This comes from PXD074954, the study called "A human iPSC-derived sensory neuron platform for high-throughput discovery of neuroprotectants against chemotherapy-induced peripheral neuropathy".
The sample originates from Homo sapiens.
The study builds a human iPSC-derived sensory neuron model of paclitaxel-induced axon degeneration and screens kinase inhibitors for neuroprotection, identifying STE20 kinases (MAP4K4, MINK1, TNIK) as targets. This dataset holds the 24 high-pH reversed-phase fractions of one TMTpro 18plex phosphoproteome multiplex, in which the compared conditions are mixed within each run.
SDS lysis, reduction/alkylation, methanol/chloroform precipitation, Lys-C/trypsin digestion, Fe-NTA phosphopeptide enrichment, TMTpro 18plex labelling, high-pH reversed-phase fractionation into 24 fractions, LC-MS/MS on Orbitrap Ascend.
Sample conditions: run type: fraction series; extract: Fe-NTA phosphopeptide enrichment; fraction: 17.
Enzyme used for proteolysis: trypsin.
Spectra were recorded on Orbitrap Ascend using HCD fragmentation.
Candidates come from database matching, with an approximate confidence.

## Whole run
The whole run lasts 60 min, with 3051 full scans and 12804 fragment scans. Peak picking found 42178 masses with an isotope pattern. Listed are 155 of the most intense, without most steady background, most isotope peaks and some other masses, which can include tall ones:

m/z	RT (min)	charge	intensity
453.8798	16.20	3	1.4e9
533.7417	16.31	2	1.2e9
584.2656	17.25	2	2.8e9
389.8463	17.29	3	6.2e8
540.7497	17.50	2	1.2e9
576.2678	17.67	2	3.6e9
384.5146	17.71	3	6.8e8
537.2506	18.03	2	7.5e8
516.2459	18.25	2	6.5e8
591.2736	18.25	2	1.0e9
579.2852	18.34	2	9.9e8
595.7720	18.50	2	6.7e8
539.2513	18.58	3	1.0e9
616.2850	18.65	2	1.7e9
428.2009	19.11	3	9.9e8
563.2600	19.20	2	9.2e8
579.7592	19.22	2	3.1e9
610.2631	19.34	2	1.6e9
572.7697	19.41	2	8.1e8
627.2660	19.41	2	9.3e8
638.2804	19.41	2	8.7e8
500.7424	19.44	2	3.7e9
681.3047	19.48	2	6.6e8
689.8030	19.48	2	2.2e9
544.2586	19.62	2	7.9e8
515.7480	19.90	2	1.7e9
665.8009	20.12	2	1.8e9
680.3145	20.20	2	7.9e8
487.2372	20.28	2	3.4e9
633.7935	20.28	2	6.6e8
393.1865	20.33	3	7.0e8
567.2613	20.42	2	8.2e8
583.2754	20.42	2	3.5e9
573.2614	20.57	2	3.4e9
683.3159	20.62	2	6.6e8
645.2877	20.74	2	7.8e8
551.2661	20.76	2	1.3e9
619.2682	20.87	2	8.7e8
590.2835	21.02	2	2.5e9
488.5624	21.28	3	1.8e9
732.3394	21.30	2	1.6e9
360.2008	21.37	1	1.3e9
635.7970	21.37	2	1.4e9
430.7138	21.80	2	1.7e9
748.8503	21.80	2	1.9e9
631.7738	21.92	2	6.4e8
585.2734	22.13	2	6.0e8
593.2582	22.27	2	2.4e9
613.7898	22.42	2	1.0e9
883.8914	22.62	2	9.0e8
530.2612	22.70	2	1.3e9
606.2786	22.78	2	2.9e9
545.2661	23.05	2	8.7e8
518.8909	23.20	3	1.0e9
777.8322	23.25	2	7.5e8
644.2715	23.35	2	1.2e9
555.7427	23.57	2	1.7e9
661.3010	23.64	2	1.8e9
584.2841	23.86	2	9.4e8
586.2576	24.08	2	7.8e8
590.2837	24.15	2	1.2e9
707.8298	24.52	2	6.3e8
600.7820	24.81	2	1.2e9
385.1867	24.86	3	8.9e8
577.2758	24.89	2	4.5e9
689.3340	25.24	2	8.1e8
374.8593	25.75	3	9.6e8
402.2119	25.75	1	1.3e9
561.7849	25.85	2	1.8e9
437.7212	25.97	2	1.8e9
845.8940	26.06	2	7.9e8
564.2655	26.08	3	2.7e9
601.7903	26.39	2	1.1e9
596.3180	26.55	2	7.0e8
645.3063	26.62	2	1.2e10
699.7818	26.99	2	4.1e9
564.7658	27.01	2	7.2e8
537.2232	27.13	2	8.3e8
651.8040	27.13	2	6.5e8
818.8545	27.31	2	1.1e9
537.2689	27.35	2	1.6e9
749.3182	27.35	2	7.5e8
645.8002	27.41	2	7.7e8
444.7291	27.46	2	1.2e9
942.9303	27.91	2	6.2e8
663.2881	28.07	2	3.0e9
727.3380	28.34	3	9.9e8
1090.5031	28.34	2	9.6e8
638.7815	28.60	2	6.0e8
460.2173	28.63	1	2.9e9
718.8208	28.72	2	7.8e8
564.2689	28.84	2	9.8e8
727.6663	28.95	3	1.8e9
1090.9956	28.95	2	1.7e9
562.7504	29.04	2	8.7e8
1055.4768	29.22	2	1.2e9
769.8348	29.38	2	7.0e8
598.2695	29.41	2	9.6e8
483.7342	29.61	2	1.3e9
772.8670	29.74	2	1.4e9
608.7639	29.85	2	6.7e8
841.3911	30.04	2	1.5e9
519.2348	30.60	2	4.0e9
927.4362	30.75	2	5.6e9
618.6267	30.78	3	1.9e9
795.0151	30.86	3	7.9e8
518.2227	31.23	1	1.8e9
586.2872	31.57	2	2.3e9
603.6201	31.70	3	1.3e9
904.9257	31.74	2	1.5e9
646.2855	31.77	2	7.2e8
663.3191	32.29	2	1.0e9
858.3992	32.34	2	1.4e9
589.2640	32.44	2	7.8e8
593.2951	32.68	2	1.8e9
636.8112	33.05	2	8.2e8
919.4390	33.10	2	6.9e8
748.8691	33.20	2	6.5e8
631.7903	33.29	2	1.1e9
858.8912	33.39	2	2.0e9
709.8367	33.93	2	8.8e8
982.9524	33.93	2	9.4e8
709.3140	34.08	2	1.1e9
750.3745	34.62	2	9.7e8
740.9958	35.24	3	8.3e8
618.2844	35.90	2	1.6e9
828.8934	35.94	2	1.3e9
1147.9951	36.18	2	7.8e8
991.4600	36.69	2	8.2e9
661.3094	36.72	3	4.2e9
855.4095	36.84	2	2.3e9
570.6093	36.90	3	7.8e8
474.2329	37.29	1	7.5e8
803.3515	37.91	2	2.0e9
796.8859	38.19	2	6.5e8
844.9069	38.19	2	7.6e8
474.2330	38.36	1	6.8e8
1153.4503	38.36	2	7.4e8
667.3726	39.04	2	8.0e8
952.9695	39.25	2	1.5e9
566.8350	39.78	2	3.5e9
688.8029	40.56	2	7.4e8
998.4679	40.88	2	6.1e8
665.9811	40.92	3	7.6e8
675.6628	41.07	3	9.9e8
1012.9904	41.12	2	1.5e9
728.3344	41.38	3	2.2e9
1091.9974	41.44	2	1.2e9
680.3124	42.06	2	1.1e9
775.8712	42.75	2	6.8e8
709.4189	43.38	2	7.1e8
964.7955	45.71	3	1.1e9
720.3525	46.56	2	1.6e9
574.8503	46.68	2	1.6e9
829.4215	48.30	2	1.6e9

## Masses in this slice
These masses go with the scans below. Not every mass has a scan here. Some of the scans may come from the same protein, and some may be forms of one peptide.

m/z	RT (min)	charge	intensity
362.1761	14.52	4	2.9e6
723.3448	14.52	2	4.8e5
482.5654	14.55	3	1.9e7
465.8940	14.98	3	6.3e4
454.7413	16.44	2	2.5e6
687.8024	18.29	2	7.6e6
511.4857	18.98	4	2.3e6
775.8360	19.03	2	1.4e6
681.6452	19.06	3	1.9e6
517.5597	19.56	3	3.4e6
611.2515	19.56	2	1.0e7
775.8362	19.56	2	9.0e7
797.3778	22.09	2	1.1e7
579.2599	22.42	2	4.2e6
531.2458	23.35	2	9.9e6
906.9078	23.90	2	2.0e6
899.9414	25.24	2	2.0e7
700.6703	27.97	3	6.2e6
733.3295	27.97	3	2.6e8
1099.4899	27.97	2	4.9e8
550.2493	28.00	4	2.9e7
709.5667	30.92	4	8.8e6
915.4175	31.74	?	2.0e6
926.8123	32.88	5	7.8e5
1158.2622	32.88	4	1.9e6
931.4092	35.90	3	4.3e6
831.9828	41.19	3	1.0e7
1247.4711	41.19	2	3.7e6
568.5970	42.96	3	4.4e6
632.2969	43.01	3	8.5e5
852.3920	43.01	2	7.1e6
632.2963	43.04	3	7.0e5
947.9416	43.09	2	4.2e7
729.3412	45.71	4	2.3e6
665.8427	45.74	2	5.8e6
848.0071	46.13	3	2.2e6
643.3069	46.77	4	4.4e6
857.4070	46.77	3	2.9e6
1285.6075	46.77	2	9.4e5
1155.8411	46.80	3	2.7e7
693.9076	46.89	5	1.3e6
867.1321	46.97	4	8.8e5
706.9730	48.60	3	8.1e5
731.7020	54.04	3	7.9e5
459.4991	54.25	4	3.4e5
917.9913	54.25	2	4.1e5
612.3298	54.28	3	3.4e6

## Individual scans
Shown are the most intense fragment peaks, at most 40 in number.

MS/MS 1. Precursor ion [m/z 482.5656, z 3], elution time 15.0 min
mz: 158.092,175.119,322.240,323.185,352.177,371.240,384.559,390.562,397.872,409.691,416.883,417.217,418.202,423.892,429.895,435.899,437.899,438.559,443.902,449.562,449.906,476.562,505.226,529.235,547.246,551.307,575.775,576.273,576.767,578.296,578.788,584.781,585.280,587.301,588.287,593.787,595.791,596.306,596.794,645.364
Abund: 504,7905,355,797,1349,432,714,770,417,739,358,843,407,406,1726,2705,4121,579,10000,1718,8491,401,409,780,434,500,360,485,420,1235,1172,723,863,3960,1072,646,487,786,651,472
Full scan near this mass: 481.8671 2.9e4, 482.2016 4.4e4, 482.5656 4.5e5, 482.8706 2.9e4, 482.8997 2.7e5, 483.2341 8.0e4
Call: (+304.21)-S(+79.97)RDREQDR
Confidence: 99%
Alternative assignments: n/a
From: Luc7-like protein 3 (LUC7L3, O95232)
Peak assignments:
- 175.119: y1
- 418.202: y3
- 547.246: y4
- 352.177: y5++
- 409.691: y6++
- 158.092: y1-NH3
- 529.235: y4-H2O
- 645.364: b3-H3PO4
- 323.185: b3-H3PO4++
- 587.301: b7-H3PO4++
- 449.906: prec-H3PO4+++
- 476.562: prec-H2O+++

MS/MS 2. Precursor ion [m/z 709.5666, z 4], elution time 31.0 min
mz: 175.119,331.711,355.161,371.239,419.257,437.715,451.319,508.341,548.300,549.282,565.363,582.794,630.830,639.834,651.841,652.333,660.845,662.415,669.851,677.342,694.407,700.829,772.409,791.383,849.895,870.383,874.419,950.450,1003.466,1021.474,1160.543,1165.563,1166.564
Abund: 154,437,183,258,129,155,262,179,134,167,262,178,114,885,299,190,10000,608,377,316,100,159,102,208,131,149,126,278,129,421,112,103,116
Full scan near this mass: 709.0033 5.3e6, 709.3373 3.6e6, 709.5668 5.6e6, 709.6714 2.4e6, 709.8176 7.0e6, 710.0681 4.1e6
Call: (+304.21)-NEENTEPGAESS(+79.97)ENADDPNK(+304.21)
Confidence: 40%
Alternative assignments: (+304.21)-NEENTEPGAES(+79.97)SENADDPNK(+304.21) (40%)
Localization is not certain.
From: Matrin-3 (MATR3, P43243)
Peak assignments for the first candidate:
- 451.319: y1
- 565.363: y2
- 662.415: y3
- 331.711: y3++
- 419.257: b1
- 548.300: b2
- 677.342: b3
- 791.383: b4
- 1021.474: b6
- 874.419: b5-H2O
- 1003.466: b6-H2O

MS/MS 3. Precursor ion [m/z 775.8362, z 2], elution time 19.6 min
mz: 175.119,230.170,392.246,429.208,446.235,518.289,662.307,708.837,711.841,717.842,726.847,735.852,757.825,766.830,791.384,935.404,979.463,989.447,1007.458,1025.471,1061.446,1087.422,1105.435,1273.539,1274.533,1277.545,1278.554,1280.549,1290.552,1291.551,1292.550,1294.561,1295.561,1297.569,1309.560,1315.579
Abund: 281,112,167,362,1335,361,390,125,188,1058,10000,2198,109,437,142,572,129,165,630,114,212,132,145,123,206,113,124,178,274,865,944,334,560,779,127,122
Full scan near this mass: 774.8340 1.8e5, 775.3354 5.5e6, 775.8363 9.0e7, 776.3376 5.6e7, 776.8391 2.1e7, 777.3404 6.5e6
Call: (+304.21)-SGS(+79.97)GSESEPSSR
Confidence: 85%
Alternative assignments: n/a
From: Segment polarity protein dishevelled homolog DVL-2 (DVL2, O14641)
Peak assignments:
- 175.119: y1
- 446.235: y4
- 662.307: y6
- 935.404: y9
- 392.246: b1
- 1105.435: b8
- 429.208: y4-NH3
- 1061.446: y11-H3PO4
- 518.289: b3-H3PO4
- 791.384: b6-H3PO4
- 1007.458: b8-H3PO4
- 1087.422: b8-H2O
- 726.847: prec-H3PO4++
- 766.830: prec-H2O++

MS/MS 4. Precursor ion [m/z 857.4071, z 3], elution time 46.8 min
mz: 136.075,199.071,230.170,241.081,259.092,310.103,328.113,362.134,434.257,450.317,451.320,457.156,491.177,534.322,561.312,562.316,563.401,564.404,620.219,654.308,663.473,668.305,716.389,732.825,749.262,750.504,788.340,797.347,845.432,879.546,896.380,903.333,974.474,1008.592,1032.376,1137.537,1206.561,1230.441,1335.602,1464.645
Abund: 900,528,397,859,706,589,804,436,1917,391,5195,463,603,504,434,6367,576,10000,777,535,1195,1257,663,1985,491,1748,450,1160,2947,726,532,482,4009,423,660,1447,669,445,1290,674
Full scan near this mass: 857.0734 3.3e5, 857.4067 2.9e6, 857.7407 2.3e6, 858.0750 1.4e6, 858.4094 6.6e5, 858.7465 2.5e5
Call: (+304.21)-EQPGEEYS(+79.97)EEEESVLK(+304.21)
Confidence: 99%
Alternative assignments: n/a
From: Serine/threonine-protein kinase Nek1 (NEK1, Q96PY6)
Peak assignments:
- 451.320: y1
- 564.404: y2
- 663.473: y3
- 750.504: y4
- 879.546: y5
- 1008.592: y6
- 434.257: b1
- 562.316: b2
- 716.389: b4
- 845.432: b5
- 974.474: b6
- 1137.537: b7
- 1206.561: b8-H3PO4
- 1335.602: b9-H3PO4
- 1464.645: b10-H3PO4
- 534.322: a2
- 241.081: internal EE-H2O
- 259.092: internal EE
- 136.075: Y immonium

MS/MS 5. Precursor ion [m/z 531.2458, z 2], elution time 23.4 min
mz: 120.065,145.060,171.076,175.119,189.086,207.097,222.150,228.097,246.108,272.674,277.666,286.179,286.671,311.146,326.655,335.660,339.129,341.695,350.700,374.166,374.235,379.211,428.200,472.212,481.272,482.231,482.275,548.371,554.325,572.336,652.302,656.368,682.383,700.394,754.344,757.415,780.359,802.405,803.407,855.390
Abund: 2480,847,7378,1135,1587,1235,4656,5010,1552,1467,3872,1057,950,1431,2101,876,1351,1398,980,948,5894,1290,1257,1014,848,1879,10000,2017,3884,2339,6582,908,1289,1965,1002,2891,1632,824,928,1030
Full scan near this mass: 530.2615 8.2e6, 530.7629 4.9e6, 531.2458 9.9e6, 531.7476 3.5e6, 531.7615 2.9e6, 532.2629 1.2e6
Call: (+304.21)-S(+79.97)PTQGST
Confidence: 99%
Alternative assignments: n/a
From: Mitotic-spindle organizing protein 2A (MZT2A, Q6P582)
Peak assignments:
- 120.065: y1
- 207.097: y2
- 472.212: b1
- 855.390: b5
- 189.086: y2-H2O
- 246.108: y3-H2O
- 374.166: y4-H2O
- 572.336: b3-H3PO4
- 652.302: b3-H2O
- 700.394: b4-H3PO4
- 780.359: b4-H2O
- 757.415: b5-H3PO4

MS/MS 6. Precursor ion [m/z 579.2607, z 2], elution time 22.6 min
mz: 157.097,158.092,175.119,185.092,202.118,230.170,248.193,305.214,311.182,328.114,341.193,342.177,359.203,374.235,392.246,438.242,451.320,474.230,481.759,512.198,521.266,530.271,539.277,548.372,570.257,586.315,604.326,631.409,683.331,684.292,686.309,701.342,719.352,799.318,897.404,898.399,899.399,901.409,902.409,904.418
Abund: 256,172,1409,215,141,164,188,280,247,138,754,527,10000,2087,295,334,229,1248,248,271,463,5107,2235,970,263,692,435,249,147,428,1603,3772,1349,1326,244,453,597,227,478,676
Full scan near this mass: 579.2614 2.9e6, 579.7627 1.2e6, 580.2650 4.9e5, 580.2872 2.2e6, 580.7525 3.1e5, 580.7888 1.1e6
Call: (+304.21)-S(+79.97)PDDPSR
Confidence: 99%
Alternative assignments: n/a
From: Alpha-enolase (ENO1, P06733)
Peak assignments:
- 175.119: y1
- 359.203: y3
- 474.230: y4
- 686.309: y6
- 684.292: b3
- 799.318: b4
- 158.092: y1-NH3
- 341.193: y3-H2O
- 342.177: y3-NH3
- 586.315: b3-H3PO4
- 701.342: b4-H3PO4
- 530.271: prec-H3PO4++
- 570.257: prec-H2O++
- 157.097: internal PS-CO
- 185.092: internal PS
- 328.114: internal PDD
- 512.198: internal PDDPS
- 305.214: intact tag

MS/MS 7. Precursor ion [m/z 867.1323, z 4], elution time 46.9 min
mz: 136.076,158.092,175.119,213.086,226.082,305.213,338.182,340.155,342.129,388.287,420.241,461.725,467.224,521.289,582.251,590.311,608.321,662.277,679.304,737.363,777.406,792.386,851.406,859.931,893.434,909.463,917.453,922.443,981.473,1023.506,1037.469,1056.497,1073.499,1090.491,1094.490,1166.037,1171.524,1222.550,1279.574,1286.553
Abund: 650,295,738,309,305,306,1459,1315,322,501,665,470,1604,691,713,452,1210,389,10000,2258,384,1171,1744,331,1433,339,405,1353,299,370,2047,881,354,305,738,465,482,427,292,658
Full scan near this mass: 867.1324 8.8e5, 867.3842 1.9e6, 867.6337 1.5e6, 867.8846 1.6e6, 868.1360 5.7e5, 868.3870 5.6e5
Call: (+304.21)-DTSENADGQS(+79.97)DENK(+304.21)DDYTIPDEYR
Confidence: 99%
Alternative assignments: n/a
From: Matrin-3 (MATR3, P43243)
Peak assignments:
- 175.119: y1
- 338.182: y2
- 467.224: y3
- 582.251: y4
- 679.304: y5
- 340.155: y5++
- 792.386: y6
- 893.434: y7
- 1056.497: y8
- 1171.524: y9
- 1286.553: y10
- 859.931: y11++
- 981.473: y13++
- 420.241: b1
- 521.289: b2
- 608.321: b3
- 737.363: b4
- 851.406: b5
- 922.443: b6
- 1037.469: b7
- 1094.490: b8
- 1222.550: b9
- 1090.491: b14++
- 158.092: y1-NH3
- 662.277: y5-NH3
- 1073.499: y15-H3PO4++
- 1166.037: y17-H3PO4++
- 590.311: b3-H2O
- 213.086: internal PD
- 342.129: internal PDE
- 777.406: internal NK(+304.21)DD
- 136.076: Y immonium
- 305.213: intact tag

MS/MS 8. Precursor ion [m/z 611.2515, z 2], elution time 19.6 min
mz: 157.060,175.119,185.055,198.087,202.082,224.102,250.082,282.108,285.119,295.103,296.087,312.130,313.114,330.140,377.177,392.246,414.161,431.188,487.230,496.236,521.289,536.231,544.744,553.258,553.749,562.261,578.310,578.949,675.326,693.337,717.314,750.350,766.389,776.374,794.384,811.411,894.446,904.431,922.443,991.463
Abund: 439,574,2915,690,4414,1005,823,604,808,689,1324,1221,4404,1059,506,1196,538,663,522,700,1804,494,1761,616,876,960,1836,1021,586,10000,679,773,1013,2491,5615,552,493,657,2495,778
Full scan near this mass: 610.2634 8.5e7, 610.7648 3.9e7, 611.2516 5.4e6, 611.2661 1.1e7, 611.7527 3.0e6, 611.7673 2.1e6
Call: (+304.21)-SEGDTQS(+79.97)N
Confidence: 99%
Alternative assignments: n/a
From: Luc7-like protein 3 (LUC7L3, O95232)
Peak assignments:
- 392.246: b1
- 521.289: b2
- 578.310: b3
- 693.337: b4
- 794.384: b5
- 922.443: b6
- 202.082: y2-H3PO4
- 330.140: y3-H3PO4
- 431.188: y4-H3PO4
- 675.326: b4-H2O
- 776.374: b5-H2O
- 904.431: b6-H2O
- 991.463: b7-H3PO4
- 766.389: a5
- 894.446: a6
- 562.261: prec-H3PO4++

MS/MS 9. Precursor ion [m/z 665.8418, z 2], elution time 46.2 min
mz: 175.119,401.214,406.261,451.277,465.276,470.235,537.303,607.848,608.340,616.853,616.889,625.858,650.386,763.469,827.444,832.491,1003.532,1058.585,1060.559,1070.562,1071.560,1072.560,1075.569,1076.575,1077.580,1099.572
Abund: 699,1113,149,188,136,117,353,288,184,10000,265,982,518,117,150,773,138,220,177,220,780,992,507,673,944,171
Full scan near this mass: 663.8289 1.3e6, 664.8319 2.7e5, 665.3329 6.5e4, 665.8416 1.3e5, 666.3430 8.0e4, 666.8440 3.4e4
Call: (+304.21)-TMIIS(+79.97)PER
Confidence: 99%
Alternative assignments: n/a
From: Splicing factor 3B subunit 1 (SF3B1, O75533)
Peak assignments:
- 175.119: y1
- 401.214: y3
- 406.261: b1
- 537.303: b2
- 650.386: b3
- 763.469: b4
- 470.235: y4-H3PO4
- 827.444: y7-H3PO4
- 832.491: b5-H3PO4
- 1058.585: b7-H3PO4
- 616.853: prec-H3PO4++

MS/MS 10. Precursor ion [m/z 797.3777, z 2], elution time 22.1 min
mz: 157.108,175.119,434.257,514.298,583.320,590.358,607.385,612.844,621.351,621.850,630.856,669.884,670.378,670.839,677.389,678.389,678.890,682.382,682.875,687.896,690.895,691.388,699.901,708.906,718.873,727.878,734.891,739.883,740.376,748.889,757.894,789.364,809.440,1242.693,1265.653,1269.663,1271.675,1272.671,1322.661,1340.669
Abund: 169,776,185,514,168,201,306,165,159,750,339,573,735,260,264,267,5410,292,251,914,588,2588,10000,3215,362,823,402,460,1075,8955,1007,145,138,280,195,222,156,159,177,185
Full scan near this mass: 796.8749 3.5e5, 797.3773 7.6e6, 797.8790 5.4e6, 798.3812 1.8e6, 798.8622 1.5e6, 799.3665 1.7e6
Call: unidentified

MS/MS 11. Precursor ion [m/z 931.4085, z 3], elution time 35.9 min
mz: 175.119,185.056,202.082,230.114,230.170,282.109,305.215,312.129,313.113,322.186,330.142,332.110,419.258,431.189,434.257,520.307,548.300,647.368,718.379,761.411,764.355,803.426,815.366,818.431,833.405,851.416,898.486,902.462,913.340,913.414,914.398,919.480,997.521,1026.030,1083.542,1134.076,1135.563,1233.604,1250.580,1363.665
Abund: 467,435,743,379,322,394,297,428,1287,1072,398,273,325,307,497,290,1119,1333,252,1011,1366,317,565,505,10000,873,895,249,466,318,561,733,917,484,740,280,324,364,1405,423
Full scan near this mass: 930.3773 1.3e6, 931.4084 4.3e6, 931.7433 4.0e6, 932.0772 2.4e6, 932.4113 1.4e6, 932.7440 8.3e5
Call: (+304.21)-NEVNGTSEDIK(+304.21)S(+79.97)EGDTQS(+79.97)N
Confidence: 95%
Alternative assignments: (+304.21)-NEVNGTSEDIK(+304.21)S(+79.97)EGDT(+79.97)QSN (5%)
Localization is not certain.
From: Luc7-like protein 3 (LUC7L3, O95232)
Peak assignments for the first candidate:
- 419.258: b1
- 548.300: b2
- 647.368: b3
- 761.411: b4
- 818.431: b5
- 919.480: b6
- 1135.563: b8
- 1250.580: b9
- 1363.665: b10
- 898.486: b11++
- 202.082: y2-H3PO4
- 330.142: y3-H3PO4
- 431.189: y4-H3PO4
- 997.521: b13-H3PO4++
- 1026.030: b14-H3PO4++
- 1083.542: b15-H3PO4++
- 1134.076: b16-H3PO4++
- 520.307: a2
- 332.110: internal SED
- 305.215: intact tag

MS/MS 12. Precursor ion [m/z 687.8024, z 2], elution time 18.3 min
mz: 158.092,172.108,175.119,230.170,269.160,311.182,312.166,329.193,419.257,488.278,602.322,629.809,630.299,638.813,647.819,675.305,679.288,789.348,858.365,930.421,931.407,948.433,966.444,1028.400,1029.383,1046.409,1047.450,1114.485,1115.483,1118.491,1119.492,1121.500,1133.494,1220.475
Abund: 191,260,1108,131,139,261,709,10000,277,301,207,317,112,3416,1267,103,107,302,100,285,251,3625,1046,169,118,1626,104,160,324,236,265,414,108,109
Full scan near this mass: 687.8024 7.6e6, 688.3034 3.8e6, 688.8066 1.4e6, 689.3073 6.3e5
Call: (+304.21)-NS(+79.97)NSSGDPGR
Confidence: 99%
Alternative assignments: n/a
From: Carboxyl-terminal PDZ ligand of neuronal nitric oxide synthase protein (NOS1AP, O75052)
Peak assignments:
- 175.119: y1
- 329.193: y3
- 675.305: y7
- 789.348: y8
- 419.257: b1
- 1046.409: b7
- 158.092: y1-NH3
- 311.182: y3-H2O
- 312.166: y3-NH3
- 858.365: y9-H3PO4
- 488.278: b2-H3PO4
- 602.322: b3-H3PO4
- 948.433: b7-H3PO4
- 1028.400: b7-H2O
- 1029.383: b7-NH3
- 638.813: prec-H3PO4++
- 679.288: prec-NH3++

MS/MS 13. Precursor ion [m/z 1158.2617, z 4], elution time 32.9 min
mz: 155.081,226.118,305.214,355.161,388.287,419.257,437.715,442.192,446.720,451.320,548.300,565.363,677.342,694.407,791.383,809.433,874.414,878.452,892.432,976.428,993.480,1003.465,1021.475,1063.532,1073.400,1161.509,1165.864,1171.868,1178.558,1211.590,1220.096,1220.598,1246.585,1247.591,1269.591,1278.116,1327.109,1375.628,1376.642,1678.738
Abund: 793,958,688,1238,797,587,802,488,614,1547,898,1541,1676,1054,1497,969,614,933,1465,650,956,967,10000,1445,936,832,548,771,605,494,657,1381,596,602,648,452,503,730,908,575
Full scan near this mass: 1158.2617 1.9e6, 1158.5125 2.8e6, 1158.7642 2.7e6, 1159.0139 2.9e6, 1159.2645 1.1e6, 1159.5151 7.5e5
Call: (+304.21)-NEENTEPGAESSENADDPNK(+304.21)DTSENADGQS(+79.97)DENK(+304.21)
Confidence: 99%
Alternative assignments: n/a
From: Matrin-3 (MATR3, P43243)
Peak assignments:
- 451.320: y1
- 565.363: y2
- 694.407: y3
- 809.433: y4
- 976.428: y5
- 1161.509: y7
- 419.257: b1
- 548.300: b2
- 677.342: b3
- 791.383: b4
- 892.432: b5
- 1021.475: b6
- 1246.585: b9
- 1375.628: b10
- 1678.738: b13
- 878.452: y5-H3PO4
- 1063.532: y7-H3PO4
- 1178.558: y8-H3PO4
- 1220.096: y17-H3PO4++
- 874.414: b5-H2O
- 1003.465: b6-H2O
- 993.480: a6
- 155.081: internal PG
- 226.118: internal PGA
- 355.161: internal EPGA
- 442.192: internal NTEP
- 305.214: intact tag
- 1220.598: y17-H3PO4++ isotope
- 1247.591: b9 isotope
- 1376.642: b10 isotope

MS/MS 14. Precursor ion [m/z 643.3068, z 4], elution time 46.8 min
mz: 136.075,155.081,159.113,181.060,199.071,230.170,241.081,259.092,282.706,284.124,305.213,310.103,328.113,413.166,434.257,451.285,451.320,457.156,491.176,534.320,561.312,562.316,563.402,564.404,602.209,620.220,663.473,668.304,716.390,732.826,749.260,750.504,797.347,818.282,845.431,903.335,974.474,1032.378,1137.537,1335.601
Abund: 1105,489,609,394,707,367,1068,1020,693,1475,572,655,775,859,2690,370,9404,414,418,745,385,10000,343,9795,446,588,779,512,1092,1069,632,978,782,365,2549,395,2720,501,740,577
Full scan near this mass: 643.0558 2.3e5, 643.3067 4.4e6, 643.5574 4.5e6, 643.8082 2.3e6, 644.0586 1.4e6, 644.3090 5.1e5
Same neutral mass as scan 4, in a different charge state and at about the same time. Recurring here: scan 4's b4, b5, b6, b7, y1, y2, y3 and y4.
Call: (+304.21)-EQPGEEYS(+79.97)EEEESVLK(+304.21)
Confidence: 99%
Alternative assignments: n/a
From: Serine/threonine-protein kinase Nek1 (NEK1, Q96PY6)
Peak assignments:
- 451.320: y1
- 564.404: y2
- 282.706: y2++
- 663.473: y3
- 750.504: y4
- 434.257: b1
- 562.316: b2
- 716.390: b4
- 845.431: b5
- 974.474: b6
- 1137.537: b7
- 1335.601: b9-H3PO4
- 534.320: a2
- 155.081: internal PG
- 241.081: internal EE-H2O
- 259.092: internal EE
- 284.124: internal PGE
- 413.166: internal PGEE
- 136.075: Y immonium
- 305.213: intact tag

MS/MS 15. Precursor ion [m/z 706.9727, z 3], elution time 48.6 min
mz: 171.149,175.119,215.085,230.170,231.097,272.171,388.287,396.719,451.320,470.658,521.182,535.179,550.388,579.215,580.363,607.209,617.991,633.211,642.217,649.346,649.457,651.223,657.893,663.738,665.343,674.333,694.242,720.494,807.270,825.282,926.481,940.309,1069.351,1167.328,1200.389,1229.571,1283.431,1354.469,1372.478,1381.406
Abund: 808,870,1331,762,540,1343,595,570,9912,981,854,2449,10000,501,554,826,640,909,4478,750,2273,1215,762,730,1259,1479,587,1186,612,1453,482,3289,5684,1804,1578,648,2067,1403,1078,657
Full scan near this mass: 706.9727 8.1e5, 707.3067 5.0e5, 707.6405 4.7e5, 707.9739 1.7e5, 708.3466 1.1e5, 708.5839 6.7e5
Call: (+42.01)-S(+79.97)DQDHSMDEMTAVVK(+304.21)
Confidence: 90%
Alternative assignments: (+42.01)-SDQDHS(+79.97)MDEMTAVVK(+304.21) (5%)
Localization is not certain.
From: Transcription factor Sp1 (SP1, P08047)
Peak assignments for the first candidate:
- 451.320: y1
- 550.388: y2
- 649.457: y3
- 720.494: y4
- 1167.328: b9
- 607.209: b5-H3PO4
- 694.242: b6-H3PO4
- 825.282: b7-H3PO4
- 940.309: b8-H3PO4
- 470.658: b8-H3PO4++
- 1069.351: b9-H3PO4
- 535.179: b9-H3PO4++
- 1200.389: b10-H3PO4
- 1381.406: b11-H2O
- 651.223: b11-H3PO4++
- 1372.478: b12-H3PO4

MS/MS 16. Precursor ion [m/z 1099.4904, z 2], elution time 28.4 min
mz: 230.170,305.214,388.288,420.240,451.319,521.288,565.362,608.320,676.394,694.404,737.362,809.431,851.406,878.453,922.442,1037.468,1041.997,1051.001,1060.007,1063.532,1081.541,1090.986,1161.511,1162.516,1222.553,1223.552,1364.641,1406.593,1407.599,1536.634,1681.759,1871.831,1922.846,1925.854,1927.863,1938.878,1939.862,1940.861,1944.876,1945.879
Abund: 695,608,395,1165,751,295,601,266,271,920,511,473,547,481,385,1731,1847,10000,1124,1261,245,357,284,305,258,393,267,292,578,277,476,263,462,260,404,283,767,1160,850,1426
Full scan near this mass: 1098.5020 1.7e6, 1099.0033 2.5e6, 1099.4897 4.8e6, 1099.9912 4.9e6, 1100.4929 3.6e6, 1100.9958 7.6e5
Compared with scan 7, this peptide measures about 1267.53 Da lighter. Shared peaks include scan 7's b1, b2, b3, b4, b5, b6, b7 and b9.
Call: (+304.21)-DTSENADGQS(+79.97)DENK(+304.21)
Confidence: 99%
Alternative assignments: n/a
From: Matrin-3 (MATR3, P43243)
Peak assignments:
- 451.319: y1
- 565.362: y2
- 694.404: y3
- 809.431: y4
- 1161.511: y7
- 420.240: b1
- 521.288: b2
- 608.320: b3
- 737.362: b4
- 851.406: b5
- 922.442: b6
- 1037.468: b7
- 1222.553: b9
- 676.394: y3-H2O
- 878.453: y5-H3PO4
- 1063.532: y7-H3PO4
- 1406.593: b11-H3PO4
- 305.214: intact tag
- 1162.516: y7 isotope

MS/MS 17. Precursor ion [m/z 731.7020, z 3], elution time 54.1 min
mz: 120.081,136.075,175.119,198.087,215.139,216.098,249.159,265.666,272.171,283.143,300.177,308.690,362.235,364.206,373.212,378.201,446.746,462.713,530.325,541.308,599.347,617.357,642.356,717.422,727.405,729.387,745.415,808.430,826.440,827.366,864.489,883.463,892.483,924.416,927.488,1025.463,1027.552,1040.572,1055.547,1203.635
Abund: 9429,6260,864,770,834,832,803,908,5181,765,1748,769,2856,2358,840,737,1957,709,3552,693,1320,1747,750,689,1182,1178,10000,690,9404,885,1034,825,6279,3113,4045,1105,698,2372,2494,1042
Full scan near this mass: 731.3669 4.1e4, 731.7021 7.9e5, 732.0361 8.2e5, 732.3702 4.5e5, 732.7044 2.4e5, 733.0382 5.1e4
Call: (+304.21)-GPASQFYITPSTSLS(+79.97)PR
Confidence: 90%
Alternative assignments: (+304.21)-GPASQFYITPSTS(+79.97)LSPR (5%)
Localization is not certain.
From: YLP motif-containing protein 1 (YLPM1, P49750)
Peak assignments for the first candidate:
- 175.119: y1
- 272.171: y2
- 827.366: y7
- 924.416: y8
- 462.713: y8++
- 1025.463: y9
- 362.235: b1
- 530.325: b3
- 617.357: b4
- 745.415: b5
- 892.483: b6
- 1055.547: b7
- 541.308: y5-H3PO4
- 642.356: y6-H3PO4
- 729.387: y7-H3PO4
- 826.440: y8-H3PO4
- 927.488: y9-H3PO4
- 1040.572: y10-H3PO4
- 1203.635: y11-H3PO4
- 599.347: b4-H2O
- 727.405: b5-H2O
- 717.422: a5
- 864.489: a6
- 1027.552: a7
- 198.087: internal SQ-H2O
- 215.139: internal IT
- 216.098: internal SQ
- 378.201: internal YIT
- 120.081: F immonium
- 136.075: Y immonium

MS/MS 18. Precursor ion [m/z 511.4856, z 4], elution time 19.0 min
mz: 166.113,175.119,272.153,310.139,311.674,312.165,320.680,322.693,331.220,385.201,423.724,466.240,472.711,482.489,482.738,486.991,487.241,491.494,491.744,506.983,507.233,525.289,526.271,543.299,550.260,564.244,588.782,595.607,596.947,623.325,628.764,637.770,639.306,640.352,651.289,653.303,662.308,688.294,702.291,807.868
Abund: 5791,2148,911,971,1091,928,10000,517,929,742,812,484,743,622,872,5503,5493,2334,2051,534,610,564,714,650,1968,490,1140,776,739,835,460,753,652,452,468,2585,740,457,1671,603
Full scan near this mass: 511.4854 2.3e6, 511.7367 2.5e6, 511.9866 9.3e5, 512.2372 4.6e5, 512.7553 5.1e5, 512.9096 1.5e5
Call: (+304.21)-NRS(+79.97)SDGGSEEPPDRR
Confidence: 90%
Alternative assignments: (+304.21)-NRSS(+79.97)DGGSEEPPDRR (5%)
Localization is not certain.
From: Protein TANC2 (TANC2, Q9HCD6)
Peak assignments for the first candidate:
- 175.119: y1
- 331.220: y2
- 166.113: y2++
- 543.299: y4
- 272.153: y4++
- 640.352: y5
- 320.680: y5++
- 385.201: y6++
- 550.260: y10++
- 651.289: y12++
- 472.711: b5++
- 637.770: b9++
- 702.291: b10++
- 525.289: y4-H2O
- 526.271: y4-NH3
- 623.325: y5-NH3
- 311.674: y5-H2O++
- 312.165: y5-NH3++
- 322.693: b3-H3PO4++
- 423.724: b5-H3PO4++
- 564.244: b8-H2O++
- 588.782: b9-H3PO4++
- 628.764: b9-H2O++
- 653.303: b10-H3PO4++
- 807.868: b13-H3PO4++
- 486.991: prec-H3PO4++++
- 506.983: prec-H2O++++
- 507.233: prec-NH3++++
- 310.139: internal PPD
- 466.240: internal PPDR
- 487.241: prec-H3PO4++++ isotope

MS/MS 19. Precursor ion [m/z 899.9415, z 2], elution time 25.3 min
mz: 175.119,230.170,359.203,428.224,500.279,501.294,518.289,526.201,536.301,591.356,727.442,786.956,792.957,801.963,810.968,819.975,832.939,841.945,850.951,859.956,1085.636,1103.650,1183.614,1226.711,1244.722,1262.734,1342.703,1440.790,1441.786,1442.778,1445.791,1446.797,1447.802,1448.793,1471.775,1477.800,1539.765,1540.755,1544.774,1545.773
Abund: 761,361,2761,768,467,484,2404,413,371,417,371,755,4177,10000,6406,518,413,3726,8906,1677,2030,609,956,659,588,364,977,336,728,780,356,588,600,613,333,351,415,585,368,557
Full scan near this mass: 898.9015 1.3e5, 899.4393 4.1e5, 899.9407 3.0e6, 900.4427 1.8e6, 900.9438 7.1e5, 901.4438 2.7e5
Call: (+304.21)-GSS(+79.97)PK(+304.21)QS(+79.97)PSR
Confidence: 80%
Alternative assignments: (+304.21)-GS(+79.97)SPK(+304.21)QS(+79.97)PSR (10%)
Localization is not certain.
From: Catenin delta-2 (CTNND2, Q9UQB3)
Peak assignments for the first candidate:
- 175.119: y1
- 359.203: y3
- 526.201: y4
- 1183.614: y7
- 428.224: y4-H3PO4
- 1085.636: y7-H3PO4
- 518.289: b3-H3PO4
- 1342.703: b7-H3PO4
- 850.951: prec-H3PO4++

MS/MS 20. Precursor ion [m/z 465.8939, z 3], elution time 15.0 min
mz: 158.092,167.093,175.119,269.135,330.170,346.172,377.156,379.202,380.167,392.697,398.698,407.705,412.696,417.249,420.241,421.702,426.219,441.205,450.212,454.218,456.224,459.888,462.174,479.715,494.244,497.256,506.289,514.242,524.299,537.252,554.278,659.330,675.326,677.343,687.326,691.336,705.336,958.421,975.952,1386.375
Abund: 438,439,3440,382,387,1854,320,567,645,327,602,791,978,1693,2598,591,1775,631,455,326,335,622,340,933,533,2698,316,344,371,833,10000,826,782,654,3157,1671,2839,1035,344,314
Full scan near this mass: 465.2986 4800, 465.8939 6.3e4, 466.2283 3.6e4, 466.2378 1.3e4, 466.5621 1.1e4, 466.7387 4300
Call: (+304.21)-DS(-18.01)SEHGAGGHR
Confidence: 55%
Alternative assignments: (+304.21)-DSS(-18.01)EHGAGGHR (30%)
Localization is not certain.
From: Segment polarity protein dishevelled homolog DVL-2 (DVL2, O14641)
Peak assignments for the first candidate:
- 175.119: y1
- 426.219: y4
- 497.256: y5
- 554.278: y6
- 691.336: y7
- 346.172: y7++
- 420.241: b1
- 705.336: b4
- 421.702: b5++
- 450.212: b6++
- 514.242: b8++
- 158.092: y1-NH3
- 537.252: y6-NH3
- 958.421: y10-H2O
- 479.715: y10-H2O++
- 687.326: b4-H2O
- 412.696: b5-H2O++
- 441.205: b6-H2O++
- 677.343: a4
- 459.888: prec-H2O+++

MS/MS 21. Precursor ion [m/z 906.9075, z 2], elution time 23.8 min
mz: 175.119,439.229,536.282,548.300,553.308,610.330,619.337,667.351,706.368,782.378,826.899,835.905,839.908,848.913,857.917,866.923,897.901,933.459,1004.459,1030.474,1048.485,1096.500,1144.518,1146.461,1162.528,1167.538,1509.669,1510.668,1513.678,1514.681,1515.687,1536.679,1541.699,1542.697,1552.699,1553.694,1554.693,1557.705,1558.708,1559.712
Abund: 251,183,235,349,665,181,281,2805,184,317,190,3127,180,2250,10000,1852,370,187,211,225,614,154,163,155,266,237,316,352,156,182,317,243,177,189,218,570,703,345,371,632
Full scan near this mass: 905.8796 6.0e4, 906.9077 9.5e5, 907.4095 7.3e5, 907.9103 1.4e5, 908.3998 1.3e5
Call: (+304.21)-GGEASGTS(+79.97)DGGPPPSR
Confidence: 55%
Alternative assignments: (+304.21)-GGEASGT(+79.97)SDGGPPPSR (40%)
Localization is not certain.
From: Segment polarity protein dishevelled homolog DVL-2 (DVL2, O14641)
Peak assignments for the first candidate:
- 175.119: y1
- 553.308: y5
- 610.330: y6
- 667.351: y7
- 782.378: y8
- 548.300: b3
- 619.337: b4
- 706.368: b5
- 1146.461: b9
- 439.229: y4-NH3
- 536.282: y5-NH3
- 1096.500: y12-H3PO4
- 1167.538: y13-H3PO4
- 933.459: b8-H3PO4
- 1048.485: b9-H3PO4
- 1162.528: b11-H3PO4
- 857.917: prec-H3PO4++
- 897.901: prec-H2O++

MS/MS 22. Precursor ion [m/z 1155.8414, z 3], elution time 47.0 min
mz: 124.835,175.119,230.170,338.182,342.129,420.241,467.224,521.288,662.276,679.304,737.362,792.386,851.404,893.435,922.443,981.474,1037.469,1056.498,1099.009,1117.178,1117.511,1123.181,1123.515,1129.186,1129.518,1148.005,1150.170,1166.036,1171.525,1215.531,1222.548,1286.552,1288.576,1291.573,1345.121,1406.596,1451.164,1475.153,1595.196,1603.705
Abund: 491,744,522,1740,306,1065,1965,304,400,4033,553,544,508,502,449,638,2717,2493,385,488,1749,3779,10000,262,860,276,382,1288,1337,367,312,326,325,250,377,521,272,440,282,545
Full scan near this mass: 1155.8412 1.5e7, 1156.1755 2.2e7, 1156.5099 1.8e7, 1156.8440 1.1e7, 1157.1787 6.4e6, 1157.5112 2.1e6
The same neutral mass as scan 7, at another charge and at about the same time. The peaks in common include that scan's y3, y5, y6, y7, y8, y9, y10 and y13++.
Call: (+304.21)-DTSENADGQS(+79.97)DENK(+304.21)DDYTIPDEYR
Confidence: 99%
Alternative assignments: n/a
From: Matrin-3 (MATR3, P43243)
Peak assignments:
- 175.119: y1
- 338.182: y2
- 467.224: y3
- 679.304: y5
- 792.386: y6
- 893.435: y7
- 1056.498: y8
- 1171.525: y9
- 1286.552: y10
- 981.474: y13++
- 420.241: b1
- 521.288: b2
- 737.362: b4
- 851.404: b5
- 922.443: b6
- 1037.469: b7
- 1222.548: b9
- 1148.005: b15++
- 662.276: y5-NH3
- 1166.036: y17-H3PO4++
- 1291.573: b10-H3PO4
- 1406.596: b11-H3PO4
- 1099.009: b15-H3PO4++
- 1288.576: b18-H3PO4++
- 1345.121: b19-H3PO4++
- 1451.164: b21-H3PO4++
- 1123.181: prec-H3PO4+++
- 1150.170: prec-NH3+++
- 342.129: internal PDE
- 1123.515: prec-H3PO4+++ isotope

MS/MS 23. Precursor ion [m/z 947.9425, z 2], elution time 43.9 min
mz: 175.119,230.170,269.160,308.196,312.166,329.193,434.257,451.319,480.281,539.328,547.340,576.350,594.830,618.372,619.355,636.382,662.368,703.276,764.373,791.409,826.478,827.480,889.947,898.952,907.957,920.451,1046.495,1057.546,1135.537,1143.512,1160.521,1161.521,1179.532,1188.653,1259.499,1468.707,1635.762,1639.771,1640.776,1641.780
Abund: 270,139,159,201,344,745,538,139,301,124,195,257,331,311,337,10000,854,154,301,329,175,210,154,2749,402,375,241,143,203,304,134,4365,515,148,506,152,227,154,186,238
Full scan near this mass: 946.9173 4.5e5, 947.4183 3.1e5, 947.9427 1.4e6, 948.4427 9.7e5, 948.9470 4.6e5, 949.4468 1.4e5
Call: (+304.21)-ELDEEGS(+79.97)DPPLPGR
Confidence: 99%
Alternative assignments: n/a
From: Protein cholesin (CHLSN, Q9BRJ6)
Peak assignments:
- 175.119: y1
- 329.193: y3
- 539.328: y5
- 636.382: y6
- 434.257: b1
- 547.340: b2
- 662.368: b3
- 791.409: b4
- 920.451: b5
- 1259.499: b8
- 312.166: y3-NH3
- 619.355: y6-NH3
- 1135.537: y11-H3PO4
- 1046.495: b7-H3PO4
- 1161.521: b8-H3PO4
- 1468.707: b11-H3PO4
- 898.952: prec-H3PO4++
- 308.196: internal PPL

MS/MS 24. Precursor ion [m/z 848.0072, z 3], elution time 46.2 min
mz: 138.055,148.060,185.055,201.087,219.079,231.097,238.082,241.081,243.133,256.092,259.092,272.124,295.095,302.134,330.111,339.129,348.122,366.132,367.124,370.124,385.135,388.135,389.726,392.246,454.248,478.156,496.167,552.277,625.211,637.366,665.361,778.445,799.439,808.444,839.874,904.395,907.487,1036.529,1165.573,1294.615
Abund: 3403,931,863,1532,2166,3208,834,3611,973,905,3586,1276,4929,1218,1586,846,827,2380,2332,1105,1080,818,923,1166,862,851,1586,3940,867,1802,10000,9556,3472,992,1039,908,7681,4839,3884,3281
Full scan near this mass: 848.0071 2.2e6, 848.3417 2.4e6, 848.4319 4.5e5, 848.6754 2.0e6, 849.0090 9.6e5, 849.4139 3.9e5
Call: (+304.21)-SC(+57.02)LLEEEEES(+79.97)GEEAAEAM(+15.99)E
Confidence: 99%
Alternative assignments: n/a
From: Ribonuclease P/MRP protein subunit POP5 (POP5, Q969H6)
Peak assignments:
- 148.060: y1
- 295.095: y2
- 366.132: y3
- 392.246: b1
- 552.277: b2
- 665.361: b3
- 778.445: b4
- 907.487: b5
- 1036.529: b6
- 1165.573: b7
- 1294.615: b8
- 231.097: y2-CH4SO
- 302.134: y3-CH4SO
- 348.122: y3-H2O
- 637.366: a3
- 201.087: internal EA
- 219.079: internal AM(+15.99)
- 241.081: internal EE-H2O
- 243.133: internal LE
- 259.092: internal EE
- 272.124: internal EAA
- 370.124: internal EEE-H2O
- 388.135: internal EEE

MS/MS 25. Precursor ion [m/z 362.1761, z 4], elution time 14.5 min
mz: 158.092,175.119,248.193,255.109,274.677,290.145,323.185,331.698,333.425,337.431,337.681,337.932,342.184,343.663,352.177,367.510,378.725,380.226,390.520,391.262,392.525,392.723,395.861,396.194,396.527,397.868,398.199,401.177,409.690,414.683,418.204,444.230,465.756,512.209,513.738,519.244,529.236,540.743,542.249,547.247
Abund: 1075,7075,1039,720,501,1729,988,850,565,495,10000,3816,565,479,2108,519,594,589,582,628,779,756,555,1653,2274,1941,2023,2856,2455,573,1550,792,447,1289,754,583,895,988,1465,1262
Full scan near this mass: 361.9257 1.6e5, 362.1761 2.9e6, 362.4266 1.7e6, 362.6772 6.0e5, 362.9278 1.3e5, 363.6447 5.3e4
Same neutral mass as scan 1, at another charge and at about the same time. Recurring here: that scan's y1, y3, y4, y5++ and y6++.
Call: (+304.21)-S(+79.97)RDREQDR
Confidence: 99%
Alternative assignments: n/a
From: Luc7-like protein 3 (LUC7L3, O95232)
Peak assignments:
- 175.119: y1
- 290.145: y2
- 418.204: y3
- 547.247: y4
- 352.177: y5++
- 409.690: y6++
- 158.092: y1-NH3
- 401.177: y3-NH3
- 529.236: y4-H2O
- 343.663: y5-NH3++
- 323.185: b3-H3PO4++
- 465.756: b5-H3PO4++
- 337.681: prec-H3PO4++++
- 337.932: prec-H3PO4++++ isotope

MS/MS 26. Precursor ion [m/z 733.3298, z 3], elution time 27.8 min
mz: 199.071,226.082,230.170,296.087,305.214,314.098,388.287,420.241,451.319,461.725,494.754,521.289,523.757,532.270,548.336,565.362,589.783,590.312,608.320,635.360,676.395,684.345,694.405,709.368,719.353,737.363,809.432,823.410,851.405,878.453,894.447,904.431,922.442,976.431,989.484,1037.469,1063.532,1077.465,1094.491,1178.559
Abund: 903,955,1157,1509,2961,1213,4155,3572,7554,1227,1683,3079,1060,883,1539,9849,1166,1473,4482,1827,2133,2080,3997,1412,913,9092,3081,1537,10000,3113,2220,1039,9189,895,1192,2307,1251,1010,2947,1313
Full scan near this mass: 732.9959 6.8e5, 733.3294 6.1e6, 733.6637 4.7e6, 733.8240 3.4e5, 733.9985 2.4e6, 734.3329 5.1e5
The same neutral mass as scan 16, at another charge. The peaks in common include that scan's b4, b5, b6, b7, y1, y2, y3 and y4.
Call: (+304.21)-DTSENADGQS(+79.97)DENK(+304.21)
Confidence: 99%
Alternative assignments: n/a
From: Matrin-3 (MATR3, P43243)
Peak assignments:
- 451.319: y1
- 565.362: y2
- 694.405: y3
- 809.432: y4
- 976.431: y5
- 420.241: b1
- 521.289: b2
- 608.320: b3
- 737.363: b4
- 851.405: b5
- 922.442: b6
- 1037.469: b7
- 1094.491: b8
- 548.336: y2-NH3
- 676.395: y3-H2O
- 878.453: y5-H3PO4
- 1063.532: y7-H3PO4
- 532.270: y7-H3PO4++
- 1178.559: y8-H3PO4
- 589.783: y8-H3PO4++
- 590.312: b3-H2O
- 719.353: b4-H2O
- 904.431: b6-H2O
- 1077.465: b8-NH3
- 709.368: a4
- 823.410: a5
- 894.447: a6
- 305.214: intact tag

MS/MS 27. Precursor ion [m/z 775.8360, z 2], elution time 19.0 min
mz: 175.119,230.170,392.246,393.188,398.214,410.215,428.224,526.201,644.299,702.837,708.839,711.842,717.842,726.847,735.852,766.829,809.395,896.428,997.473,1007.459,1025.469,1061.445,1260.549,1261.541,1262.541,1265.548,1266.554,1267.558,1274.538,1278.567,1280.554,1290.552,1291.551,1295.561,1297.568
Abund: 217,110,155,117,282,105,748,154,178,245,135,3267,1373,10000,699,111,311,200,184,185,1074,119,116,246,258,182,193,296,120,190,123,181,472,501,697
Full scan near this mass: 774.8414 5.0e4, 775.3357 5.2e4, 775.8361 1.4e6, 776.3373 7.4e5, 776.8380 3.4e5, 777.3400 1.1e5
Call: (+304.21)-SGSGSESEPS(+79.97)SR
Confidence: 50%
Alternative assignments: (+304.21)-SGSGSESEPSS(+79.97)R (40%)
Localization is not certain.
From: Segment polarity protein dishevelled homolog DVL-2 (DVL2, O14641)
Peak assignments for the first candidate:
- 175.119: y1
- 526.201: y4
- 392.246: b1
- 809.395: b6
- 896.428: b7
- 1025.469: b8
- 428.224: y4-H3PO4
- 644.299: y6-H3PO4
- 1061.445: y11-H3PO4
- 1007.459: b8-H2O
- 1278.567: b11-H3PO4
- 997.473: a8
- 726.847: prec-H3PO4++
- 766.829: prec-H2O++

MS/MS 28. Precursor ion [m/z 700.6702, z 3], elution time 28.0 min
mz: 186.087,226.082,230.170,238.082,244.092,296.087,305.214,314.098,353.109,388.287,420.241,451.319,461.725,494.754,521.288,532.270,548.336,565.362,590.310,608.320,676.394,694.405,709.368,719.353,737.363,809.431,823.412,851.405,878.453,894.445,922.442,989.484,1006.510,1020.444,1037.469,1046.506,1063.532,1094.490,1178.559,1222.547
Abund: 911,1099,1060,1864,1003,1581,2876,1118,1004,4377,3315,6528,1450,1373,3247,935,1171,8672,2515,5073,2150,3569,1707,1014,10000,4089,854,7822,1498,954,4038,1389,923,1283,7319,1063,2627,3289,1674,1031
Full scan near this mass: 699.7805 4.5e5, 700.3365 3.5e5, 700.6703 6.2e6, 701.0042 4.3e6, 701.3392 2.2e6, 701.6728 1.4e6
Compared with scan 16, the neutral mass is about 97.98 Da lighter. Recurring here: that scan's b5, b6, b7, b9, y1, y2, y3 and y4. Shifted by that mass: scan 16's y7 to 1063.532.
Call: (+304.21)-DTSENADGQS(-18.01)DENK(+304.21)
Confidence: 90%
Alternative assignments: n/a
From: Matrin-3 (MATR3, P43243)
Peak assignments:
- 451.319: y1
- 565.362: y2
- 694.405: y3
- 809.431: y4
- 878.453: y5
- 1006.510: y6
- 1063.532: y7
- 532.270: y7++
- 1178.559: y8
- 420.241: b1
- 521.288: b2
- 608.320: b3
- 737.363: b4
- 851.405: b5
- 922.442: b6
- 1037.469: b7
- 1094.490: b8
- 1222.547: b9
- 548.336: y2-NH3
- 676.394: y3-H2O
- 989.484: y6-NH3
- 494.754: y6-H2O++
- 1046.506: y7-NH3
- 590.310: b3-H2O
- 719.353: b4-H2O
- 1020.444: b7-NH3
- 709.368: a4
- 823.412: a5
- 894.445: a6
- 186.087: internal NA
- 226.082: internal EN-H2O
- 244.092: internal EN
- 296.087: internal S(-18.01)DE-H2O
- 314.098: internal S(-18.01)DE
- 305.214: intact tag

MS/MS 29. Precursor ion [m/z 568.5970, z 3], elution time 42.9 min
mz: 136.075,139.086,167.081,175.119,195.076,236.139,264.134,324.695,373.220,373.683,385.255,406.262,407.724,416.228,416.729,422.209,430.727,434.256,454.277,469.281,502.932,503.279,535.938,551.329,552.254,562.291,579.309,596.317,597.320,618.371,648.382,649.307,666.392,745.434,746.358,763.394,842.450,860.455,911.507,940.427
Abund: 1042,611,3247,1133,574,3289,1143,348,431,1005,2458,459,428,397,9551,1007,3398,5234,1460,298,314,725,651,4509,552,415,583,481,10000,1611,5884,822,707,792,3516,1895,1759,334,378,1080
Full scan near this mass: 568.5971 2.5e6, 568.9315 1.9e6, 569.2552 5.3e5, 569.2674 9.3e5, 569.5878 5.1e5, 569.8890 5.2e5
Call: (+304.21)-EYPS(+79.97)PPPS(+79.97)PLR
Confidence: 99%
Alternative assignments: n/a
From: Protein TANC2 (TANC2, Q9HCD6)
Peak assignments:
- 175.119: y1
- 385.255: y3
- 552.254: y4
- 649.307: y5
- 746.358: y6
- 373.683: y6++
- 422.209: y7++
- 434.256: b1
- 597.320: b2
- 454.277: y4-H3PO4
- 551.329: y5-H3PO4
- 648.382: y6-H3PO4
- 324.695: y6-H3PO4++
- 745.434: y7-H3PO4
- 373.220: y7-H3PO4++
- 579.309: b2-H2O
- 763.394: b4-H3PO4
- 406.262: a1
- 535.938: prec-H3PO4+++
- 136.075: Y immonium

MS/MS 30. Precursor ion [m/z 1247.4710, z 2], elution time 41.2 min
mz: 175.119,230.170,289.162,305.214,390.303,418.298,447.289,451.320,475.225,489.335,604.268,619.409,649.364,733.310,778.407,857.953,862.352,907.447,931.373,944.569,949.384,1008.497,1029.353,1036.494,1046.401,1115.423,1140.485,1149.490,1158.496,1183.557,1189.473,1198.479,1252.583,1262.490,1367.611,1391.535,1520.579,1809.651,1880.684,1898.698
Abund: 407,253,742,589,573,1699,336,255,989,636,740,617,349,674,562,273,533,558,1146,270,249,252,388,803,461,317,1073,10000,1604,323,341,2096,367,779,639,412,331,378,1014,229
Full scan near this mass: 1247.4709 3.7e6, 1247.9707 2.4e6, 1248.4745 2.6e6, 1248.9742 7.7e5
Call: (+304.21)-IAC(+57.02)EEEFS(+79.97)DS(+79.97)EEEGEGGR
Confidence: 99%
Alternative assignments: n/a
From: Histone deacetylase 1 (HDAC1, Q13547)
Peak assignments:
- 175.119: y1
- 289.162: y3
- 475.225: y5
- 604.268: y6
- 733.310: y7
- 862.352: y8
- 1029.353: y9
- 418.298: b1
- 489.335: b2
- 649.364: b3
- 778.407: b4
- 907.447: b5
- 1036.494: b6
- 1183.557: b7
- 931.373: y9-H3PO4
- 1046.401: y10-H3PO4
- 1252.583: b8-H3PO4
- 1367.611: b9-H3PO4
- 390.303: a1
- 1008.497: a6
- 1198.479: prec-H3PO4++
- 305.214: intact tag

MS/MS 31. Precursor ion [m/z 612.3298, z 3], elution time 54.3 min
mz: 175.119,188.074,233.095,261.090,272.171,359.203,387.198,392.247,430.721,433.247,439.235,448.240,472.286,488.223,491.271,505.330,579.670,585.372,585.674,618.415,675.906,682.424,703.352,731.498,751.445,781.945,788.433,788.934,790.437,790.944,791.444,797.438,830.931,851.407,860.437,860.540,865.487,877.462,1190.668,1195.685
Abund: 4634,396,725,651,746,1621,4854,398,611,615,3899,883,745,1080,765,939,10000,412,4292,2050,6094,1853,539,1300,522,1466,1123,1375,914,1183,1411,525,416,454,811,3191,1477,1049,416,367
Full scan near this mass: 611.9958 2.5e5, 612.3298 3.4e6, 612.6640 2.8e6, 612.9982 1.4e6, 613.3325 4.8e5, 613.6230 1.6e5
Call: (+304.21)-SLLLEPPRGT(+79.97)PDR
Confidence: 99%
Alternative assignments: n/a
From: Kelch-like protein 22 (KLHL22, Q53GT1)
Peak assignments:
- 175.119: y1
- 387.198: y3
- 488.223: y8++
- 392.247: b1
- 505.330: b2
- 618.415: b3
- 731.498: b4
- 860.540: b5
- 830.931: b12++
- 877.462: y8-H3PO4
- 439.235: y8-H3PO4++
- 675.906: b10-H3PO4++
- 781.945: b12-H3PO4++
- 579.670: prec-H3PO4+++

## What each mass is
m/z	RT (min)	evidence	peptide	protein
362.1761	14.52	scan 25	(+304.21)-S(+79.97)RDREQDR	LUC7L3
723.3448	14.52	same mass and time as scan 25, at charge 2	(+304.21)-S(+79.97)RDREQDR	LUC7L3
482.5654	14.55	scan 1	(+304.21)-S(+79.97)RDREQDR	LUC7L3
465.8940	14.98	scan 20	(+304.21)-DS(-18.01)SEHGAGGHR (site uncertain)	DVL2
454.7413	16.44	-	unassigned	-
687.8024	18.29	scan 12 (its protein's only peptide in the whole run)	(+304.21)-NS(+79.97)NSSGDPGR	NOS1AP (rests on one peptide)
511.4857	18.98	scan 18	(+304.21)-NRS(+79.97)SDGGSEEPPDRR (site uncertain)	TANC2
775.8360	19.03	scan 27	(+304.21)-SGSGSESEPS(+79.97)SR (site uncertain)	DVL2
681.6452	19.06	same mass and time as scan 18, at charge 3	(+304.21)-NRS(+79.97)SDGGSEEPPDRR (site uncertain)	TANC2
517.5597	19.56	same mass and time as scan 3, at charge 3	(+304.21)-SGS(+79.97)GSESEPSSR	DVL2
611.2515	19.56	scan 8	(+304.21)-SEGDTQS(+79.97)N	LUC7L3
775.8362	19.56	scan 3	(+304.21)-SGS(+79.97)GSESEPSSR	DVL2
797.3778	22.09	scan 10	unassigned	-
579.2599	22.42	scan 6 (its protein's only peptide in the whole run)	(+304.21)-S(+79.97)PDDPSR	ENO1 (rests on one peptide)
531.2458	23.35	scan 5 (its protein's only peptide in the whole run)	(+304.21)-S(+79.97)PTQGST	MZT2A (rests on one peptide)
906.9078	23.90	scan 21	(+304.21)-GGEASGTS(+79.97)DGGPPPSR (site uncertain)	DVL2
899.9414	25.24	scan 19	(+304.21)-GSS(+79.97)PK(+304.21)QS(+79.97)PSR (site uncertain)	CTNND2
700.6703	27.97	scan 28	(+304.21)-DTSENADGQS(-18.01)DENK(+304.21)	MATR3
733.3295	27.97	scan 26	(+304.21)-DTSENADGQS(+79.97)DENK(+304.21)	MATR3
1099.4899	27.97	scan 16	(+304.21)-DTSENADGQS(+79.97)DENK(+304.21)	MATR3
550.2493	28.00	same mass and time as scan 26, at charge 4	(+304.21)-DTSENADGQS(+79.97)DENK(+304.21)	MATR3
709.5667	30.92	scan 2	(+304.21)-NEENTEPGAESS(+79.97)ENADDPNK(+304.21) (site uncertain)	MATR3
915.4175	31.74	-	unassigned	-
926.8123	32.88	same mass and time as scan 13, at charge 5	(+304.21)-NEENTEPGAESSENADDPNK(+304.21)DTSENADGQS(+79.97)DENK(+304.21)	MATR3
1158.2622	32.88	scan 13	(+304.21)-NEENTEPGAESSENADDPNK(+304.21)DTSENADGQS(+79.97)DENK(+304.21)	MATR3
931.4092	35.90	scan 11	(+304.21)-NEVNGTSEDIK(+304.21)S(+79.97)EGDTQS(+79.97)N (site uncertain)	LUC7L3
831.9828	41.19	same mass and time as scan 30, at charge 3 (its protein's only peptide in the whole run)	(+304.21)-IAC(+57.02)EEEFS(+79.97)DS(+79.97)EEEGEGGR	HDAC1 (rests on one peptide)
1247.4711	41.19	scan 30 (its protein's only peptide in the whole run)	(+304.21)-IAC(+57.02)EEEFS(+79.97)DS(+79.97)EEEGEGGR	HDAC1 (rests on one peptide)
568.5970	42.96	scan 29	(+304.21)-EYPS(+79.97)PPPS(+79.97)PLR	TANC2
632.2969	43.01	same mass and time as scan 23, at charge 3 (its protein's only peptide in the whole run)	(+304.21)-ELDEEGS(+79.97)DPPLPGR	CHLSN (rests on one peptide)
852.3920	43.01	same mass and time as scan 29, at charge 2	(+304.21)-EYPS(+79.97)PPPS(+79.97)PLR	TANC2
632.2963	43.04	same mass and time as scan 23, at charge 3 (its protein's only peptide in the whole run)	(+304.21)-ELDEEGS(+79.97)DPPLPGR	CHLSN (rests on one peptide)
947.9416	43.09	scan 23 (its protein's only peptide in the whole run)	(+304.21)-ELDEEGS(+79.97)DPPLPGR	CHLSN (rests on one peptide)
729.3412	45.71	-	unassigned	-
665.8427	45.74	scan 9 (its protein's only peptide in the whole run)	(+304.21)-TMIIS(+79.97)PER	SF3B1 (rests on one peptide)
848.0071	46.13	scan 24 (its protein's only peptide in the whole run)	(+304.21)-SC(+57.02)LLEEEEES(+79.97)GEEAAEAM(+15.99)E	POP5 (rests on one peptide)
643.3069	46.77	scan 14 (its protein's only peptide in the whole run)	(+304.21)-EQPGEEYS(+79.97)EEEESVLK(+304.21)	NEK1 (rests on one peptide)
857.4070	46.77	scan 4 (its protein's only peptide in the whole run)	(+304.21)-EQPGEEYS(+79.97)EEEESVLK(+304.21)	NEK1 (rests on one peptide)
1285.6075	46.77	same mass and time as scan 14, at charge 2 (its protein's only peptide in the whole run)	(+304.21)-EQPGEEYS(+79.97)EEEESVLK(+304.21)	NEK1 (rests on one peptide)
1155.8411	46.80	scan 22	(+304.21)-DTSENADGQS(+79.97)DENK(+304.21)DDYTIPDEYR	MATR3
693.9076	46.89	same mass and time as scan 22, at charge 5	(+304.21)-DTSENADGQS(+79.97)DENK(+304.21)DDYTIPDEYR	MATR3
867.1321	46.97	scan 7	(+304.21)-DTSENADGQS(+79.97)DENK(+304.21)DDYTIPDEYR	MATR3
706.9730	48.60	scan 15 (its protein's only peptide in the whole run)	(+42.01)-S(+79.97)DQDHSMDEMTAVVK(+304.21) (site uncertain)	SP1 (rests on one peptide)
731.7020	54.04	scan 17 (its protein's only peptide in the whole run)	(+304.21)-GPASQFYITPSTSLS(+79.97)PR (site uncertain)	YLPM1 (rests on one peptide)
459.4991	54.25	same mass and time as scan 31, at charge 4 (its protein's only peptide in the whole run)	(+304.21)-SLLLEPPRGT(+79.97)PDR	KLHL22 (rests on one peptide)
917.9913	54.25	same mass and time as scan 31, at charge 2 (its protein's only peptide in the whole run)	(+304.21)-SLLLEPPRGT(+79.97)PDR	KLHL22 (rests on one peptide)
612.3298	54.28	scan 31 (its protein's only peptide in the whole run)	(+304.21)-SLLLEPPRGT(+79.97)PDR	KLHL22 (rests on one peptide)

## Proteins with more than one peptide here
- Scans 1, 8, 11 and 25: 3 peptides of Luc7-like protein 3 (LUC7L3, O95232). These scans cover residues 367-374 and 414-432 of its 432 residues.
- Scans 2, 7, 13, 16, 22, 26 and 28: 4 peptides of Matrin-3 (MATR3, P43243). These scans cover residues 737-780 of its 847 residues.
- Scans 3, 20, 21 and 27: 3 peptides of Segment polarity protein dishevelled homolog DVL-2 (DVL2, O14641). These scans cover residues 168-178, 616-627 and 634-649 of its 736 residues.
- Scans 18 and 29: 2 peptides of Protein TANC2 (TANC2, Q9HCD6). These scans cover residues 19-33 and 1527-1537 of its 1990 residues.